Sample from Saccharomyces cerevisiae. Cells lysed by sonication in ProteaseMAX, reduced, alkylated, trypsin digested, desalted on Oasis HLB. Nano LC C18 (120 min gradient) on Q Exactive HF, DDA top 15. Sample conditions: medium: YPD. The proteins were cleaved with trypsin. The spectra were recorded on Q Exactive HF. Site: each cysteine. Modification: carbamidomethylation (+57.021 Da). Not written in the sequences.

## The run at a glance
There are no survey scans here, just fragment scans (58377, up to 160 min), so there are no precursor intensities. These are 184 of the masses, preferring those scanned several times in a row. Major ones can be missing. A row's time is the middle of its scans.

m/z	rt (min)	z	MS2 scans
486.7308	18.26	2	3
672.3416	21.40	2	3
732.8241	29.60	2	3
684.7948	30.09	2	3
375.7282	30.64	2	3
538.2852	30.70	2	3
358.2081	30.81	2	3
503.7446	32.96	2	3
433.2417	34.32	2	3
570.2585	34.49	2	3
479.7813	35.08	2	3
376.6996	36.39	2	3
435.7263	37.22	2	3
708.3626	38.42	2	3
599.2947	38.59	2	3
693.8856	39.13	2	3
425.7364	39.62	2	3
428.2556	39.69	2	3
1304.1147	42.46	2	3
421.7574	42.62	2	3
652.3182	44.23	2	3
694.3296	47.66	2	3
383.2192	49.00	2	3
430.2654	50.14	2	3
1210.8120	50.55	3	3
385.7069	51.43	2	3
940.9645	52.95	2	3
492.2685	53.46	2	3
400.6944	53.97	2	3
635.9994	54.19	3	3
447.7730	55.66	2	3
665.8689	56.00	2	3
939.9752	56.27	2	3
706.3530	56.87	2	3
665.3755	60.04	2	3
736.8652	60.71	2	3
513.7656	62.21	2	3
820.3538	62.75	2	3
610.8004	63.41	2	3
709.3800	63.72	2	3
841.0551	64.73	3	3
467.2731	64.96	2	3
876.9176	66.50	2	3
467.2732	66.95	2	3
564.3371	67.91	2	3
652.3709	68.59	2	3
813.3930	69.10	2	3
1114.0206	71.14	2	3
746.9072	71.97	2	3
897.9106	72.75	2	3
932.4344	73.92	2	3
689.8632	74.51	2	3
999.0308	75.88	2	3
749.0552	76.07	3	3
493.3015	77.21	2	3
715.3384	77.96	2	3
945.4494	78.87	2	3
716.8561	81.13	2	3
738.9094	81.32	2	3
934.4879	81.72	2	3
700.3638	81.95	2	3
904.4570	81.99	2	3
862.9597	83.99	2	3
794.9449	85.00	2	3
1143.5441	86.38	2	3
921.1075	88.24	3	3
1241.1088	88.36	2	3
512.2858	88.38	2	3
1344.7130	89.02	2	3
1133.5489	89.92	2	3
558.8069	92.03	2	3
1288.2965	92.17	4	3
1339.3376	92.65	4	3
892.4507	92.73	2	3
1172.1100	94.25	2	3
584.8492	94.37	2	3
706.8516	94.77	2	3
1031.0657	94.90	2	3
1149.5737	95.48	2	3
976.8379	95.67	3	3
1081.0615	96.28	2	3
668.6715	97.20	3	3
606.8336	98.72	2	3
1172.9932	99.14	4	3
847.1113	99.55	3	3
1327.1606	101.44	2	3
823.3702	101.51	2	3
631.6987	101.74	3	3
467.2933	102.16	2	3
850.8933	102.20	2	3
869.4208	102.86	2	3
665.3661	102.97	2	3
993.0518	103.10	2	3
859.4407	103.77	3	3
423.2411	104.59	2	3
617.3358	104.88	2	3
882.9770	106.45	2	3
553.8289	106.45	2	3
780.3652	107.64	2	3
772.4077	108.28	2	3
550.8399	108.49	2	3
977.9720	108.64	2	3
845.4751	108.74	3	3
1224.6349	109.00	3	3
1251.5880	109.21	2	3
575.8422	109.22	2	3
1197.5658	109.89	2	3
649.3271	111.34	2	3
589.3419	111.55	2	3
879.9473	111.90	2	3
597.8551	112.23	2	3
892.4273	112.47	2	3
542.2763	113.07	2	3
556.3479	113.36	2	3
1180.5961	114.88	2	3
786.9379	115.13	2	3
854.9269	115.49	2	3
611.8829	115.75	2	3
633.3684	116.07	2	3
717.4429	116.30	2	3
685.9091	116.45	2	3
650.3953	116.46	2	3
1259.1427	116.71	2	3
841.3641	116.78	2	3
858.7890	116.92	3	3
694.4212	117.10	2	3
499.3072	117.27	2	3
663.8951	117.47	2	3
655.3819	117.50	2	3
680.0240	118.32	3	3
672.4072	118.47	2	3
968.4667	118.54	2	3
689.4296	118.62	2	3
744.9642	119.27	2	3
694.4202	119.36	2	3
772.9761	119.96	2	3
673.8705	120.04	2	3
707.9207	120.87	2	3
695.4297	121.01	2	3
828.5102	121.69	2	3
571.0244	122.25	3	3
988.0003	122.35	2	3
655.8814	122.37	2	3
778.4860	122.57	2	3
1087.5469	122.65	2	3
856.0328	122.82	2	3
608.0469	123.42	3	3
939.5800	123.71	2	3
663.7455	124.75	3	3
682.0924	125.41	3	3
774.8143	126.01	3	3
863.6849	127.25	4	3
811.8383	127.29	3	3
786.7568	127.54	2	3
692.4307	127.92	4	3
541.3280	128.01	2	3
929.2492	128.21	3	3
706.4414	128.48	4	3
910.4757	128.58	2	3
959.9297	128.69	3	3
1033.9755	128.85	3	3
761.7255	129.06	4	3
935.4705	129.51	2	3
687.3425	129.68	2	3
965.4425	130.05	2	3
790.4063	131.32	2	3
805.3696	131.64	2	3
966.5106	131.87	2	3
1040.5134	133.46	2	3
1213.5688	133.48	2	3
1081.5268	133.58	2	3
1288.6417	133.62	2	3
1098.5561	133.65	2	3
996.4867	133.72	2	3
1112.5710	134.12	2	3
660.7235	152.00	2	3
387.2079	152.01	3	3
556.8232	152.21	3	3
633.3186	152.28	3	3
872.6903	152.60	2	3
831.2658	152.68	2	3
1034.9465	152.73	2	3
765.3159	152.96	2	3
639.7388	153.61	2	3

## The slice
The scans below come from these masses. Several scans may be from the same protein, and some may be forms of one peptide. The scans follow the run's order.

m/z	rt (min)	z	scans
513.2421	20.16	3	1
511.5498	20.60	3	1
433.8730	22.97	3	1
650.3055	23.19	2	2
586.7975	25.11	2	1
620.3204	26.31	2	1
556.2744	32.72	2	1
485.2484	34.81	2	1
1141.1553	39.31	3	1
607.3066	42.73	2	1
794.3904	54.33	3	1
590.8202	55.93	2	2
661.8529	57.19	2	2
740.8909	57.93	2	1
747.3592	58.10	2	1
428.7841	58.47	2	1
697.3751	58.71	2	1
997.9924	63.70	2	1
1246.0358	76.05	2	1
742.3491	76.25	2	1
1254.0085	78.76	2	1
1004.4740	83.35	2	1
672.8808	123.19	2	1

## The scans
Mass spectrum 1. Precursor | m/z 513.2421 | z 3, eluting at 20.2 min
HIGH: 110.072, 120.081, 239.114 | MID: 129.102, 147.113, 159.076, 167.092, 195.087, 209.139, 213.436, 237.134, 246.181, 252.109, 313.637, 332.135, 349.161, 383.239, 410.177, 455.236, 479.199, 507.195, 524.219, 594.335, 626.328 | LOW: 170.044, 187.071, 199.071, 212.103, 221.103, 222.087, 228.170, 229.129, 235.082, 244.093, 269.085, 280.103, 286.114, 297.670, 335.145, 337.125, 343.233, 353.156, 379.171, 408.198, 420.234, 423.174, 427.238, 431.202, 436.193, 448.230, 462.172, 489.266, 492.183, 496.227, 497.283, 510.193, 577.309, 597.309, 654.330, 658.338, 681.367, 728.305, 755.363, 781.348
Candidate: THNGNFGESPNHVK (very strong)
From: Translation machinery-associated protein 10 (TMA10, Q06177)
Peak labels:
mz,ion
110.072,immonium H
120.081,immonium F
129.102,y1-H2O
147.113,y1
159.076,internal GE-CO
187.071,internal GE
209.139,internal HV-CO
212.103,internal PN
221.103,b2-H2O
228.170,y2-H2O
237.134,internal HV
239.114,b2
246.181,y2
252.109,internal HN
286.114,internal NGN
297.670,y5++
335.145,b3-H2O
349.161,internal PNH
353.156,b3
383.239,y3
410.177,b4
423.174,internal HNGN
436.193,internal SPNH
448.230,internal PNHV
496.227,a5
497.283,y4
507.195,b5-NH3
524.219,b5
577.309,y5-NH3
594.335,y5
681.367,y6
728.305,b7

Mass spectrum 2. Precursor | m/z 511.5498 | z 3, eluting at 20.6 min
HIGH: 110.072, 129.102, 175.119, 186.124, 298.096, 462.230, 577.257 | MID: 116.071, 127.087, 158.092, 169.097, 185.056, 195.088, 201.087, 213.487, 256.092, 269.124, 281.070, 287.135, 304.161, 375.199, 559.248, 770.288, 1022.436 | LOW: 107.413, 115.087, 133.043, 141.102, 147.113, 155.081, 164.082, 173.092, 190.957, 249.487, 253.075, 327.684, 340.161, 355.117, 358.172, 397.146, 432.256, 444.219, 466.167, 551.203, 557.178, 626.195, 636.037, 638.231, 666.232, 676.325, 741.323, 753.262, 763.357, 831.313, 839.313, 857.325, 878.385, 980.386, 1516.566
Candidate: NVCHGSDSVDSAER (very strong)
From: Nucleoside diphosphate kinase (YNK1, P36010)
Peak labels:
mz,ion
110.072,immonium H
133.043,immonium C(cam)
158.092,y1-NH3
173.092,internal AE-CO
175.119,y1
186.124,a2
195.088,internal HG
201.087,internal AE
287.135,y2-NH3
298.096,internal CH
304.161,y2
355.117,internal CHG
358.172,y3-NH3
375.199,y3
397.146,internal HGSD
444.219,y4-H2O
462.230,y4
551.203,b5-NH3
559.248,y5-H2O
577.257,y5
638.231,b6-NH3
676.325,y6
753.262,b7-NH3
763.357,y7
770.288,b7
839.313,b8-H2O
857.325,b8
878.385,y8
1022.436,y10

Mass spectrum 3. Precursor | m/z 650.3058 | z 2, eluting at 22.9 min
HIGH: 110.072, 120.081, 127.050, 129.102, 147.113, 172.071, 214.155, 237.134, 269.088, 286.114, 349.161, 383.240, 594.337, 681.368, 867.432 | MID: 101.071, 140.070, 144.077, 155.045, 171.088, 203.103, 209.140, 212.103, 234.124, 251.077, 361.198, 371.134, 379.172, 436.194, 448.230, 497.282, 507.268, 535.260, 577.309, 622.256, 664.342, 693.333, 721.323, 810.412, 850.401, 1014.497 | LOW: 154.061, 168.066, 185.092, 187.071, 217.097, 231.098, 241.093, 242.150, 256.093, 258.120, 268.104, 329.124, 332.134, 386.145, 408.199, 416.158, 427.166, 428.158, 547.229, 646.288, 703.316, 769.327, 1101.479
Compared with scan 1, this peptide measures about 238.11 Da lighter. Recurring here: that scan's y1, y3, y4, y5 and y6. Moved by the same mass: scan 1's b4 to 172.071 (b2 here), b5 to 286.114 (b3 here).
Candidate: NGNFGESPNHVK (very strong)
From: Translation machinery-associated protein 10 (TMA10, Q06177)
Peak labels:
mz,ion
110.072,immonium H
120.081,immonium F
129.102,y1-H2O
144.077,a2
147.113,y1
154.061,b2-H2O
155.045,b2-NH3
172.071,b2
185.092,internal SP
187.071,internal GE
209.140,internal HV-CO
212.103,internal PN
237.134,internal HV
258.120,a3
268.104,b3-H2O
269.088,b3-NH3
286.114,b3
349.161,internal PNH
383.240,y3
416.158,b4-NH3
436.194,internal SPNH
448.230,internal PNHV
497.282,y4
577.309,y5-NH3
594.337,y5
664.342,y6-NH3
681.368,y6
810.412,y7
850.401,y8-NH3
867.432,y8
1014.497,y9

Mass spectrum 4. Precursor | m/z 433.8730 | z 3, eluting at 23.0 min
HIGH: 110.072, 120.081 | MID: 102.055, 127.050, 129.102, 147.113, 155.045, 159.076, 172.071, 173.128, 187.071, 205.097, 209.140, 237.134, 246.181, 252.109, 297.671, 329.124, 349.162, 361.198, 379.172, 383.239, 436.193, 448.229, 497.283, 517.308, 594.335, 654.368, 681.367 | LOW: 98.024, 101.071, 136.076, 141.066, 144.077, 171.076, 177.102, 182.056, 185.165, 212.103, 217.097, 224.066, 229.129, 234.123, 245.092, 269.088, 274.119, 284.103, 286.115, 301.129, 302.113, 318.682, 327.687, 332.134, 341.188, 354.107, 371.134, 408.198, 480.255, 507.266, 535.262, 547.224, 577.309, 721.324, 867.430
The same neutral mass as scan 3, in a different charge state and at about the same time. Recurring here: that scan's b2, b3, y1, y3, y4, y5, y6 and y8.
Candidate: NGNFGESPNHVK (very strong)
From: Translation machinery-associated protein 10 (TMA10, Q06177)
Peak labels:
mz,ion
102.055,immonium E
110.072,immonium H
120.081,immonium F
129.102,y1-H2O
144.077,a2
147.113,y1
155.045,b2-NH3
159.076,internal GE-CO
172.071,b2
177.102,internal FG-CO
187.071,internal GE
205.097,internal FG
209.140,internal HV-CO
212.103,internal PN
237.134,internal HV
246.181,y2
252.109,internal NH
269.088,b3-NH3
286.115,b3
297.671,y5++
341.188,y6++
349.162,internal PNH
383.239,y3
436.193,internal SPNH
448.229,internal PNHV
480.255,y4-NH3
497.283,y4
577.309,y5-NH3
594.335,y5
681.367,y6
867.430,y8

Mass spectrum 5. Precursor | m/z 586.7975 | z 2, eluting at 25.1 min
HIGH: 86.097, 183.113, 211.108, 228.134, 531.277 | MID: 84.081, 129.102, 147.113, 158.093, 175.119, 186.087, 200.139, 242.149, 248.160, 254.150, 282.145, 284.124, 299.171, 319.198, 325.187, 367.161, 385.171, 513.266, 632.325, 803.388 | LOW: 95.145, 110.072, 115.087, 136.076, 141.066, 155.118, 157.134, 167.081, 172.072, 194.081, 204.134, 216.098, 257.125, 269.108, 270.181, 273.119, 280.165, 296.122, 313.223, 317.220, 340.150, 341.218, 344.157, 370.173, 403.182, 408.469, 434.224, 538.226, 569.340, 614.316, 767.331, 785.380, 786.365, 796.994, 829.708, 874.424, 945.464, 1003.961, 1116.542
Candidate: LNAAGNTPDATK (very strong)
From: Large ribosomal subunit protein P2A (RPP2A, P05319)
Peak labels:
mz,ion
84.081,immonium K-NH3
86.097,immonium L/I
129.102,y1-H2O
147.113,y1
158.093,internal NA-CO
172.072,internal GN
186.087,internal NA
200.139,a2
211.108,b2-NH3
216.098,internal NT
228.134,b2
248.160,y2
257.125,internal NAA
273.119,internal GNT
282.145,b3-NH3
284.124,internal PDA
299.171,b3
319.198,y3
344.157,internal AGNT
370.173,internal GNTP
385.171,internal TPDA
434.224,y4
513.266,y5-H2O
531.277,y5
614.316,y6-H2O
632.325,y6
785.380,y8-H2O
786.365,y8-NH3
803.388,y8
874.424,y9
945.464,y10

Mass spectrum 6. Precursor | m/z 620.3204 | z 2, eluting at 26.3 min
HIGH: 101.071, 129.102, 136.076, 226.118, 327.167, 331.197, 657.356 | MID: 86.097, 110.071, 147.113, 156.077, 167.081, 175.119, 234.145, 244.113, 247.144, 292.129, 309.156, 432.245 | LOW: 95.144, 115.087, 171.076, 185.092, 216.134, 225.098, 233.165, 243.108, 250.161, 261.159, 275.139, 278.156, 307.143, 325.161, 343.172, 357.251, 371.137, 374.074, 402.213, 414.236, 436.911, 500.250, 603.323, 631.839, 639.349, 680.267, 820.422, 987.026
Candidate: KYQYPQTPSK (very strong)
From: Congo red hypersensitive protein 2 (UTR2, P32623)
Peak labels:
mz,ion
101.071,immonium Q
129.102,y1-H2O
136.076,immonium Y
147.113,y1
216.134,y2-H2O
234.145,y2
275.139,b2-NH3
309.156,internal PQT-H2O
327.167,internal PQT
331.197,y3
402.213,b3-H2O
414.236,y4-H2O
432.245,y4
639.349,y6-H2O
657.356,y6
820.422,y7

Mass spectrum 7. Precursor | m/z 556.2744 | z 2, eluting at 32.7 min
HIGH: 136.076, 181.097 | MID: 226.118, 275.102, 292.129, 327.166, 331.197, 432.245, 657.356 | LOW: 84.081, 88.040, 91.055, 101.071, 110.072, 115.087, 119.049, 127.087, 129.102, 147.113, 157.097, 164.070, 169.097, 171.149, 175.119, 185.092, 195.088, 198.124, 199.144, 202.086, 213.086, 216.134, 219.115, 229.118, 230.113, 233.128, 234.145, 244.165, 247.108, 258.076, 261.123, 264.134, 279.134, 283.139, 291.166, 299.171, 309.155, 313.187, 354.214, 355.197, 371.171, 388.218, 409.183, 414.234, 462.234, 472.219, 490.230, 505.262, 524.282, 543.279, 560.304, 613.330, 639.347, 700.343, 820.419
Relative to scan 6, the neutral mass is about 128.09 Da lighter. The peaks in common include scan 6's y1, y2, y3, y4, y6 and y7.
Candidate: YQYPQTPSK (very strong)
From: Congo red hypersensitive protein 2 (UTR2, P32623)
Peak labels:
mz,ion
84.081,immonium K-NH3
101.071,immonium Q
129.102,y1-H2O
136.076,immonium Y
147.113,y1
157.097,internal PS-CO
185.092,internal PS
198.124,internal PQ-CO
216.134,y2-H2O
226.118,internal PQ
230.113,internal QT
233.128,internal YP-CO
234.145,y2
261.123,internal YP
264.134,a2
275.102,b2-NH3
292.129,b2
309.155,internal PQT-H2O
313.187,y3-H2O
327.166,internal PQT
331.197,y3
414.234,y4-H2O
432.245,y4
490.230,internal YPQT
543.279,y5-NH3
560.304,y5
639.347,y6-H2O
657.356,y6
820.419,y7

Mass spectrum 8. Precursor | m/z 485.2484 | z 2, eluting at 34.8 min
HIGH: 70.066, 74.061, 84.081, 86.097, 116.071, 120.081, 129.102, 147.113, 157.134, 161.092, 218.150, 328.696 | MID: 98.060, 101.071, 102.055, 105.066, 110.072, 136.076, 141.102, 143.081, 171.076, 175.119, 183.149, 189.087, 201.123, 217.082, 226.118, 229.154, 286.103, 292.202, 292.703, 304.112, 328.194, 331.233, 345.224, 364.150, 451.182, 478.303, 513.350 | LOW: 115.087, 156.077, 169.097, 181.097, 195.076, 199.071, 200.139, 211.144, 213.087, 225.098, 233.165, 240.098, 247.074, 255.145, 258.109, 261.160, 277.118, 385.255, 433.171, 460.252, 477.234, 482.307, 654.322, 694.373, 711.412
Candidate: TSSSEFLAK (very strong)
From: Congo red hypersensitive protein 2 (UTR2, P32623)
Peak labels:
mz,ion
74.061,a1
84.081,immonium K-NH3
86.097,immonium L/I
102.055,immonium E
120.081,immonium F
129.102,y1-H2O
147.113,y1
161.092,a2
171.076,b2-H2O
189.087,b2
200.139,y2-H2O
201.123,y2-NH3
218.150,y2
258.109,b3-H2O
286.103,internal SSE-H2O
304.112,internal SSE
331.233,y3
364.150,internal SEF
451.182,internal SSEF
477.234,internal SEFL
478.303,y4
694.373,y6

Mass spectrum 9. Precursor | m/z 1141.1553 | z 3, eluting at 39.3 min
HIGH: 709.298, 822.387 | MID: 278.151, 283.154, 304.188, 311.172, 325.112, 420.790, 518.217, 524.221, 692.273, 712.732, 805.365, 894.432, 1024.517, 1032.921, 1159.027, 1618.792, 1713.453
Candidate: unassigned

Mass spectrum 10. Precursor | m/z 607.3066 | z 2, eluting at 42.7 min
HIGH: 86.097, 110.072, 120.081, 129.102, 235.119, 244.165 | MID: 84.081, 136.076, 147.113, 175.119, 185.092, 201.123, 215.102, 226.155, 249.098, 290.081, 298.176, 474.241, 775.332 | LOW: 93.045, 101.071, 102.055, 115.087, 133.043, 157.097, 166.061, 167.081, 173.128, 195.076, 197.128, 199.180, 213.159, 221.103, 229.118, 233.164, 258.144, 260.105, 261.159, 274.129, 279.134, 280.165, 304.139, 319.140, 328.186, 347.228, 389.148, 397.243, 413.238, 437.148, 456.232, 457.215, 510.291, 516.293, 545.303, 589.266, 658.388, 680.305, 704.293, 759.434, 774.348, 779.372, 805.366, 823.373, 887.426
Candidate: HPSIVCEFPK (very strong)
From: Elongator complex protein 1 (IKI3, Q06706)
Peak labels:
mz,ion
84.081,immonium K-NH3
86.097,immonium L/I
102.055,immonium E
110.072,immonium H
120.081,immonium F
129.102,y1-H2O
133.043,immonium C(cam)
147.113,y1
157.097,internal PS-CO
167.081,internal PS-H2O
173.128,internal SI-CO
185.092,internal PS
201.123,internal SI
213.159,internal IV
226.155,y2-H2O
235.119,b2
244.165,y2
260.105,internal VC
280.165,internal PSI-H2O
290.081,internal CE
298.176,internal PSI
304.139,b3-H2O
389.148,internal VCE
397.243,internal PSIV
437.148,internal CEF
516.293,b5-H2O
680.305,y5
779.372,y6
805.366,b7-H2O
823.373,b7

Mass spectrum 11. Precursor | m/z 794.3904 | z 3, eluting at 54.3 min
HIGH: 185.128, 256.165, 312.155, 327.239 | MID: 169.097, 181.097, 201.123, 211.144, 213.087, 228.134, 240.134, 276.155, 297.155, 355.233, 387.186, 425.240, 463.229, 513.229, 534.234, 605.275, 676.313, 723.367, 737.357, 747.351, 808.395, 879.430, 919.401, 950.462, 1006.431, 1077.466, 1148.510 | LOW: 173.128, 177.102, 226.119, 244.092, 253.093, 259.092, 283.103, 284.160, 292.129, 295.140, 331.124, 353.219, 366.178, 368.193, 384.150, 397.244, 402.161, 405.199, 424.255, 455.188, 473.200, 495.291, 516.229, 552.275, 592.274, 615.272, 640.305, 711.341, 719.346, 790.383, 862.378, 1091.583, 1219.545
Candidate: LAAVPAAGPASAGGAAAASGDAAAEEEK (very strong)
From: Large ribosomal subunit protein P2A (RPP2A, P05319)
Peak labels:
mz,ion
169.097,internal PA
185.128,b2
226.119,internal AGP
240.134,internal PAA
244.092,internal GDA
256.165,b3
259.092,internal EE
276.155,y2
297.155,internal PAAG
327.239,a4
331.124,internal ASGD
355.233,b4
387.186,y3-H2O
405.199,y3
516.229,y4-H2O
534.234,y4
605.275,y5
676.313,y6
747.351,y7
862.378,y8
919.401,y9
1006.431,y10
1077.466,y11
1091.583,b14
1148.510,y12
1219.545,y13

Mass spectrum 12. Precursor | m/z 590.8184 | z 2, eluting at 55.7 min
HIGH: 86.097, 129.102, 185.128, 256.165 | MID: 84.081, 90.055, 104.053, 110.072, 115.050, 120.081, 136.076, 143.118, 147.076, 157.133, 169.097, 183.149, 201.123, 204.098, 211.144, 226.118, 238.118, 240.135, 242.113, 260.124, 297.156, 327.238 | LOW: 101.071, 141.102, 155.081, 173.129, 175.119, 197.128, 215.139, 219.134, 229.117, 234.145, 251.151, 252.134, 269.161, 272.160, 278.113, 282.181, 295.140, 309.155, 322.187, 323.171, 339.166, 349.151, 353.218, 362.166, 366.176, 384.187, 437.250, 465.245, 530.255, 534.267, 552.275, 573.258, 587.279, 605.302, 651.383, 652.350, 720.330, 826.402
Candidate: LAAVPAAGPASAGGA (very strong)
From: Large ribosomal subunit protein P2A (RPP2A, P05319)
Peak labels:
mz,ion
86.097,immonium L/I
90.055,y1
115.050,internal GG
141.102,internal PA-CO
147.076,y2
155.081,internal GP
157.133,a2
169.097,internal PA
185.128,b2
197.128,internal VP
204.098,y3
226.118,internal AGP
240.135,internal PAA
256.165,b3
297.156,internal PAAG
362.166,y5
384.187,internal PASAG
465.245,internal PAAGPA
530.255,y7
587.279,y8
651.383,b8
826.402,y11

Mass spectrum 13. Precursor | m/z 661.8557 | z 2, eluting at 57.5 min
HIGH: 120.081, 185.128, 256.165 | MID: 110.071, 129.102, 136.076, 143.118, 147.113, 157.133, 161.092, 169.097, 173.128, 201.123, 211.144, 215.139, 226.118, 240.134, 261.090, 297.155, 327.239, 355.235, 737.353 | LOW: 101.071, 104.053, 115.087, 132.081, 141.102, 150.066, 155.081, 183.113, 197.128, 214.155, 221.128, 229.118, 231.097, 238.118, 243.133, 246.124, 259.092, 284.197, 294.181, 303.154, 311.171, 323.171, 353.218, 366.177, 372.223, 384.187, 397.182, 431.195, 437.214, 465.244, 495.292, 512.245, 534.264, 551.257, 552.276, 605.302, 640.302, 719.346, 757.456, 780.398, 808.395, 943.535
Candidate: unassigned

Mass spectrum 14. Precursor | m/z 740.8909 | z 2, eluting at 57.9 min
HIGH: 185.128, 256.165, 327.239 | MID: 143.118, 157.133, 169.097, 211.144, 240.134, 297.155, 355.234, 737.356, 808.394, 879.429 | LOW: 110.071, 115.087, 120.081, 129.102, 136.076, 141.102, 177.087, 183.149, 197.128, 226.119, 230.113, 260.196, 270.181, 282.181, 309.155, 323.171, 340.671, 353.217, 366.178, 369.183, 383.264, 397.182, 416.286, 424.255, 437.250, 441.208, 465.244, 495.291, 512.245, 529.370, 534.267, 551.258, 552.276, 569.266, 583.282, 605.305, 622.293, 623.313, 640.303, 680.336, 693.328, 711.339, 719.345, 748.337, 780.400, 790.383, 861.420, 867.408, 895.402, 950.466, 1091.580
Candidate: LAAVPAAGPASAGGAAAAS (weak)
From: Large ribosomal subunit protein P2A (RPP2A, P05319), if the peptide is right
Peak labels:
mz,ion
157.133,a2
177.087,y2
185.128,b2
226.119,internal AGP
230.113,y3-H2O
240.134,internal PAA
256.165,b3
297.155,internal PAAG
327.239,a4
355.234,b4
441.208,internal PASAGG
465.244,internal PAAGPA
1091.580,b14

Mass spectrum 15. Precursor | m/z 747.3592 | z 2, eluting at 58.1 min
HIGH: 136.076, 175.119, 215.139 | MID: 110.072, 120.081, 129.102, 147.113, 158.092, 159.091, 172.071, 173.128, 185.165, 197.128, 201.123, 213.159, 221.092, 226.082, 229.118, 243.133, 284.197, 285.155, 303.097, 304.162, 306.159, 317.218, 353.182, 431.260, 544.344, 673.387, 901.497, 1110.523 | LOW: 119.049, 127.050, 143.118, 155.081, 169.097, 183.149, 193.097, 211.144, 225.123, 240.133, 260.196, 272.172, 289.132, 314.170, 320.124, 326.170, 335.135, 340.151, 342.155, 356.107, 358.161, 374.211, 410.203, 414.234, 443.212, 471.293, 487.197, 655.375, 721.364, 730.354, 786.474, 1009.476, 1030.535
Candidate: YGNEEDLEINGIK (very strong)
From: Protein SHQ1 (SHQ1, P40486)
Peak labels:
mz,ion
129.102,y1-H2O
136.076,immonium Y
147.113,y1
193.097,a2
221.092,b2
260.196,y2
285.155,internal ING
317.218,y3
335.135,b3
340.151,internal EDL-H2O
358.161,internal EDL
414.234,y4-NH3
431.260,y4
544.344,y5
655.375,y6-H2O
673.387,y6
786.474,y7
901.497,y8
1030.535,y9

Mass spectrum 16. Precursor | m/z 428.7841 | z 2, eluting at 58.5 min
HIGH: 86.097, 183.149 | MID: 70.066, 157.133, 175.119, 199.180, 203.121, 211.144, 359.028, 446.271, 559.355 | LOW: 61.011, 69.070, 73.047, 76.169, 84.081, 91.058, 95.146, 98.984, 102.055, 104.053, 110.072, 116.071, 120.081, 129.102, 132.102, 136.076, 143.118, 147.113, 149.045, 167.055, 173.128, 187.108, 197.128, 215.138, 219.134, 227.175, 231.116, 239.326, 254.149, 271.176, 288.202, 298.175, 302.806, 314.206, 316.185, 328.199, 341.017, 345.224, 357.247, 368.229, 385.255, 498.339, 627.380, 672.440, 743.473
Candidate: IAIITGIR (very strong)
From: Protein SHQ1 (SHQ1, P40486)
Peak labels:
mz,ion
86.097,immonium L/I
157.133,a2
175.119,y1
197.128,internal IT-H2O
199.180,internal II-CO
215.138,internal IT
227.175,internal II
271.176,y2-NH3
288.202,y2
328.199,y3-NH3
345.224,y3
446.271,y4
559.355,y5
672.440,y6
743.473,y7

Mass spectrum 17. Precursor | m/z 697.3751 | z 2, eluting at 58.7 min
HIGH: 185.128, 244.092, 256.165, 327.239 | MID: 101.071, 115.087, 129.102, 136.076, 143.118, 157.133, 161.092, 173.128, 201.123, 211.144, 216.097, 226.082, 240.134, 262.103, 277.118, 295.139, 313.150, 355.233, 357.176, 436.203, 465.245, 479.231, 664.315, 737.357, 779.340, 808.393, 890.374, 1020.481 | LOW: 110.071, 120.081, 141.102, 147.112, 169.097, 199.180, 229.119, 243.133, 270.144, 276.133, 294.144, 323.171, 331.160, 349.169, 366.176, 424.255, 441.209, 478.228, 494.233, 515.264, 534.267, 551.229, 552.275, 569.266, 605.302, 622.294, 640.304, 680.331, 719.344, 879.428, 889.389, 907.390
Candidate: LAAVPAAGPASAGGAAAA (very weak)
From: Large ribosomal subunit protein P2A (RPP2A, P05319), if the peptide is right
Peak labels:
mz,ion
157.133,a2
161.092,y2
185.128,b2
216.097,internal SAG
240.134,internal PAA
256.165,b3
313.150,internal GPAS
327.239,a4
355.233,b4
441.209,internal PASAGG
465.245,internal PAAGPA

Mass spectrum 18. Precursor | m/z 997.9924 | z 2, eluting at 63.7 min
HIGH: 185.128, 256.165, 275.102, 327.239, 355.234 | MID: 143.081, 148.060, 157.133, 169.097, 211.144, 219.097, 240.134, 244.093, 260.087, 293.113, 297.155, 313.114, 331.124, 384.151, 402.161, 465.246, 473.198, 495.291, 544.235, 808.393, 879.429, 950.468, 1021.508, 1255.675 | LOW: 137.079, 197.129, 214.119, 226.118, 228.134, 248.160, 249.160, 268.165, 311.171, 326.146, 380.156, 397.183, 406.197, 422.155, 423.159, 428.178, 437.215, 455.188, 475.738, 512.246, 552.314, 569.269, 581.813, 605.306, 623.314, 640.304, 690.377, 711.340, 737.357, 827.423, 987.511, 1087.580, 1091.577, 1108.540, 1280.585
Compared with scan 11, this peptide measures about 386.18 Da lighter. The peaks in common include that scan's b2, b3, b4 and b14. Shifted by that mass: that scan's y4 to 148.060 (y1 here), y5 to 219.097 (y2 here).
Candidate: LAAVPAAGPASAGGAAAASGDAAAE (moderate)
From: Large ribosomal subunit protein P2A (RPP2A, P05319), if the peptide is right
Peak labels:
mz,ion
148.060,y1
157.133,a2
185.128,b2
214.119,internal AAA
219.097,y2
226.118,internal AGP
240.134,internal PAA
244.093,internal GDA
256.165,b3
260.087,internal SGD
268.165,internal AVP
297.155,internal PAAG
327.239,a4
331.124,internal ASGD
355.234,b4
465.246,internal PAAGPA
1091.577,b14

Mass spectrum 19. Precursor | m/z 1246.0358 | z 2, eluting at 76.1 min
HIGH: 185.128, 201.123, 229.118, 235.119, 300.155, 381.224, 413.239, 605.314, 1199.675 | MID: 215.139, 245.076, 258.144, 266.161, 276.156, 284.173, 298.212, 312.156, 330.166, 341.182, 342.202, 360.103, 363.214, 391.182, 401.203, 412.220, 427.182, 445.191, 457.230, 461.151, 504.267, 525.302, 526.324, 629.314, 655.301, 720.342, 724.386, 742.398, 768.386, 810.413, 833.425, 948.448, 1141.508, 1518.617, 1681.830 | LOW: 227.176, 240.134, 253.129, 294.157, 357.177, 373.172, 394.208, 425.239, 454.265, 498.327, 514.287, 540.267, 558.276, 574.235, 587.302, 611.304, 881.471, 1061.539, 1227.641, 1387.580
Candidate: DIAITDDEVMMDSDEGSGLDPHK picked at isotope +1 (very strong)
From: Congo red hypersensitive protein 2 (UTR2, P32623)
Peak labels:
mz,ion
185.128,internal IA
201.123,a2
215.139,internal IT
229.118,b2
235.119,internal PH
240.134,internal SGL-H2O
245.076,internal DE
258.144,internal SGL
266.161,y2-H2O
284.173,y2
298.212,internal IAI
300.155,b3
312.156,internal ITD-H2O
330.166,internal ITD
360.103,internal DDE
363.214,y3-H2O
373.172,internal SGLD
381.224,y3
401.203,internal AITD
413.239,b4
445.191,internal ITDD
461.151,internal TDDE
514.287,b5
611.304,b6-H2O
629.314,b6
810.413,y8
1141.508,y11
1387.580,y13
1518.617,y14

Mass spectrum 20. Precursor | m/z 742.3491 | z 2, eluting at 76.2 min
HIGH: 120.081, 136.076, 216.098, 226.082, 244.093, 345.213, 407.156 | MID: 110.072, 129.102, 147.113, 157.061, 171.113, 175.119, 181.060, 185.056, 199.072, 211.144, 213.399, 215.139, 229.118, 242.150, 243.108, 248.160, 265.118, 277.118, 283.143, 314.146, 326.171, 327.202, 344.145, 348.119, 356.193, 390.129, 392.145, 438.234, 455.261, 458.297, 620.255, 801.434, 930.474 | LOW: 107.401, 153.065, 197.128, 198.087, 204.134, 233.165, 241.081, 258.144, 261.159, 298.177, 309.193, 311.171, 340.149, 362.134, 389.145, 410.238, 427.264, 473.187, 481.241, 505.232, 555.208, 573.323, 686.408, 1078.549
Candidate: NEYFEDLDLPTK (very strong)
From: Protein SHQ1 (SHQ1, P40486)
Peak labels:
mz,ion
120.081,immonium F
129.102,y1-H2O
136.076,immonium Y
147.113,y1
211.144,internal LP
216.098,a2
226.082,b2-H2O
229.118,internal DL
244.093,b2
248.160,y2
277.118,internal FE
326.171,internal DLP
327.202,y3-H2O
344.145,internal DLD
345.213,y3
389.145,b3-H2O
390.129,b3-NH3
392.145,internal FED
407.156,b3
458.297,y4
473.187,internal EDLD
505.232,internal FEDL
555.208,internal YFED
573.323,y5
686.408,y6
801.434,y7
930.474,y8

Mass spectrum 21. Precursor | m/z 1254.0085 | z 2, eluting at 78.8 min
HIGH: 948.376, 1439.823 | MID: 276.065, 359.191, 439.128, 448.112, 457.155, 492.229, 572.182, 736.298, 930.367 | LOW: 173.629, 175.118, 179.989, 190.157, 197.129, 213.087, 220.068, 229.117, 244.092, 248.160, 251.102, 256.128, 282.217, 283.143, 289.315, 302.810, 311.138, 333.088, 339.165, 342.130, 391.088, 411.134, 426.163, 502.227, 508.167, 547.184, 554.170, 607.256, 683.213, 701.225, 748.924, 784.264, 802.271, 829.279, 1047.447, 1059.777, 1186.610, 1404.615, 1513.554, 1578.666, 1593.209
Candidate: GDCDYFAVSSVEEVPDEDDETK picked at isotope +1 (very strong)
From: Elongator complex protein 1 (IKI3, Q06706)
Peak labels:
mz,ion
197.129,internal VP
213.087,internal PD
229.117,internal VE
248.160,y2
276.065,internal DC
283.143,internal YF-CO
311.138,internal YF
333.088,b3
342.130,internal PDE
359.191,y3-H2O
391.088,internal DCD
426.163,internal DYF
439.128,internal CDY
448.112,b4
457.155,internal PDED
492.229,y4
572.182,internal PDEDD
607.256,y5
701.225,internal PDEDDE
736.298,y6
829.279,b7
930.367,y8-H2O
948.376,y8
1047.447,y9
1578.666,y14

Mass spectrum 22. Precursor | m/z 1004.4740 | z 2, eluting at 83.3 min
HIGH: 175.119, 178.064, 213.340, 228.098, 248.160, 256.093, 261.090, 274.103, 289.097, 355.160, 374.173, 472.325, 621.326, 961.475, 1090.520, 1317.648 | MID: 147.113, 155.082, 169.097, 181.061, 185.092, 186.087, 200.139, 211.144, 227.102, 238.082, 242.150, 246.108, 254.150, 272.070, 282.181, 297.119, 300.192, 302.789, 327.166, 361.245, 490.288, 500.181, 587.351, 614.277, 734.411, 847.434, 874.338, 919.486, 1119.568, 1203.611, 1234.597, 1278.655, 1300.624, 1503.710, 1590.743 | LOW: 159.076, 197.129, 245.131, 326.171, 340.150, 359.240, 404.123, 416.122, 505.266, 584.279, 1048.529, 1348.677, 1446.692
Candidate: DGTVCQLDAEGQLMEITK (very strong)
From: Elongator complex protein 1 (IKI3, Q06706)
Peak labels:
mz,ion
147.113,y1
246.108,a3
248.160,y2
256.093,b3-H2O
274.103,b3
355.160,b4-H2O
361.245,y3
374.173,internal LME
490.288,y4
621.326,y5
734.411,y6
919.486,y8
1048.529,y9
1119.568,y10
1234.597,y11

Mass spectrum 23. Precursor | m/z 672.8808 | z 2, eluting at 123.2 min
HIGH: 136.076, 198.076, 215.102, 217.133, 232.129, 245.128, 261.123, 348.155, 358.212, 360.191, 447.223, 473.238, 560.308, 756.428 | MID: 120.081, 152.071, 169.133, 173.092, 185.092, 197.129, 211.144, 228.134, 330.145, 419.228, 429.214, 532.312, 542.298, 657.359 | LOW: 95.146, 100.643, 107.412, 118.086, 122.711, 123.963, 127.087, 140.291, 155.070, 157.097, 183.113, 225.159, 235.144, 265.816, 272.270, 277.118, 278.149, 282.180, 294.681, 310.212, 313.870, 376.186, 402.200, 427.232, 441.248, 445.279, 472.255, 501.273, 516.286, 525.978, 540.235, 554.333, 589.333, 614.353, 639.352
Candidate: EFAVIVPLDVSR (moderate)
From: pH-response regulator protein palF/RIM8 (RIM8, P53179), if the peptide is right
Peak labels:
mz,ion
120.081,immonium F
277.118,b2
310.212,internal IVP
330.145,b3-H2O
348.155,b3
419.228,a4
429.214,b4-H2O
447.223,b4
532.312,a5
542.298,b5-H2O
560.308,b5
589.333,y5
756.428,b7

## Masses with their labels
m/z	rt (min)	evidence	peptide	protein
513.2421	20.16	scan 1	THNGNFGESPNHVK	TMA10
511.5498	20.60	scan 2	NVCHGSDSVDSAER	YNK1
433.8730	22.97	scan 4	NGNFGESPNHVK	TMA10
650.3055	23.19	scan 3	NGNFGESPNHVK	TMA10
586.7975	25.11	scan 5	LNAAGNTPDATK	RPP2A
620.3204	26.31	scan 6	KYQYPQTPSK	UTR2
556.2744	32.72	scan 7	YQYPQTPSK	UTR2
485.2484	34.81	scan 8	TSSSEFLAK	UTR2
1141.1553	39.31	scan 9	no label	-
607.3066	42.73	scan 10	HPSIVCEFPK	IKI3
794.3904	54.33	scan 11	LAAVPAAGPASAGGAAAASGDAAAEEEK	RPP2A
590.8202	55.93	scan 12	LAAVPAAGPASAGGA	RPP2A
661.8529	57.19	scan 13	no label	-
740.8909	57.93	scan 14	LAAVPAAGPASAGGAAAAS (only a guess)	RPP2A, if the peptide is right
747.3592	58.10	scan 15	YGNEEDLEINGIK	SHQ1
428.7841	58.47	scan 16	IAIITGIR	SHQ1
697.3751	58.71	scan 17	LAAVPAAGPASAGGAAAA (only a guess)	RPP2A, if the peptide is right
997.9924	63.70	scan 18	LAAVPAAGPASAGGAAAASGDAAAE (uncertain)	RPP2A, if the peptide is right
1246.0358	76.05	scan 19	DIAITDDEVMMDSDEGSGLDPHK picked at isotope +1	UTR2
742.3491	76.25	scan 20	NEYFEDLDLPTK	SHQ1
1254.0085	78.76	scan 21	GDCDYFAVSSVEEVPDEDDETK picked at isotope +1	IKI3
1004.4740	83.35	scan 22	DGTVCQLDAEGQLMEITK	IKI3
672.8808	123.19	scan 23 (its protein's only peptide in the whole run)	EFAVIVPLDVSR (uncertain)	RIM8, if the peptide is right (rests on one peptide)

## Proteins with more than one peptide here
- Scans 1, 3 and 4: 2 peptides of Translation machinery-associated protein 10 (TMA10, Q06177). These scans cover residues 20-33 of its 86 residues.
- Scans 5, 11 and 12: 3 peptides of Large ribosomal subunit protein P2A (RPP2A, P05319). These scans cover residues 10-21 and 61-88 of its 106 residues. Scans 14, 17 and 18 may belong here too.
- Scans 6, 7, 8 and 19: 4 peptides of Congo red hypersensitive protein 2 (UTR2, P32623). These scans cover residues 242-251 and 318-349 of its 467 residues.
- Scans 10, 21 and 22: 3 peptides of Elongator complex protein 1 (IKI3, Q06706). These scans cover residues 257-278, 511-520 and 594-611 of its 1349 residues.
- Scans 15, 16 and 20: 3 peptides of Protein SHQ1 (SHQ1, P40486). These scans cover residues 84-95, 230-242 and 367-374 of its 507 residues.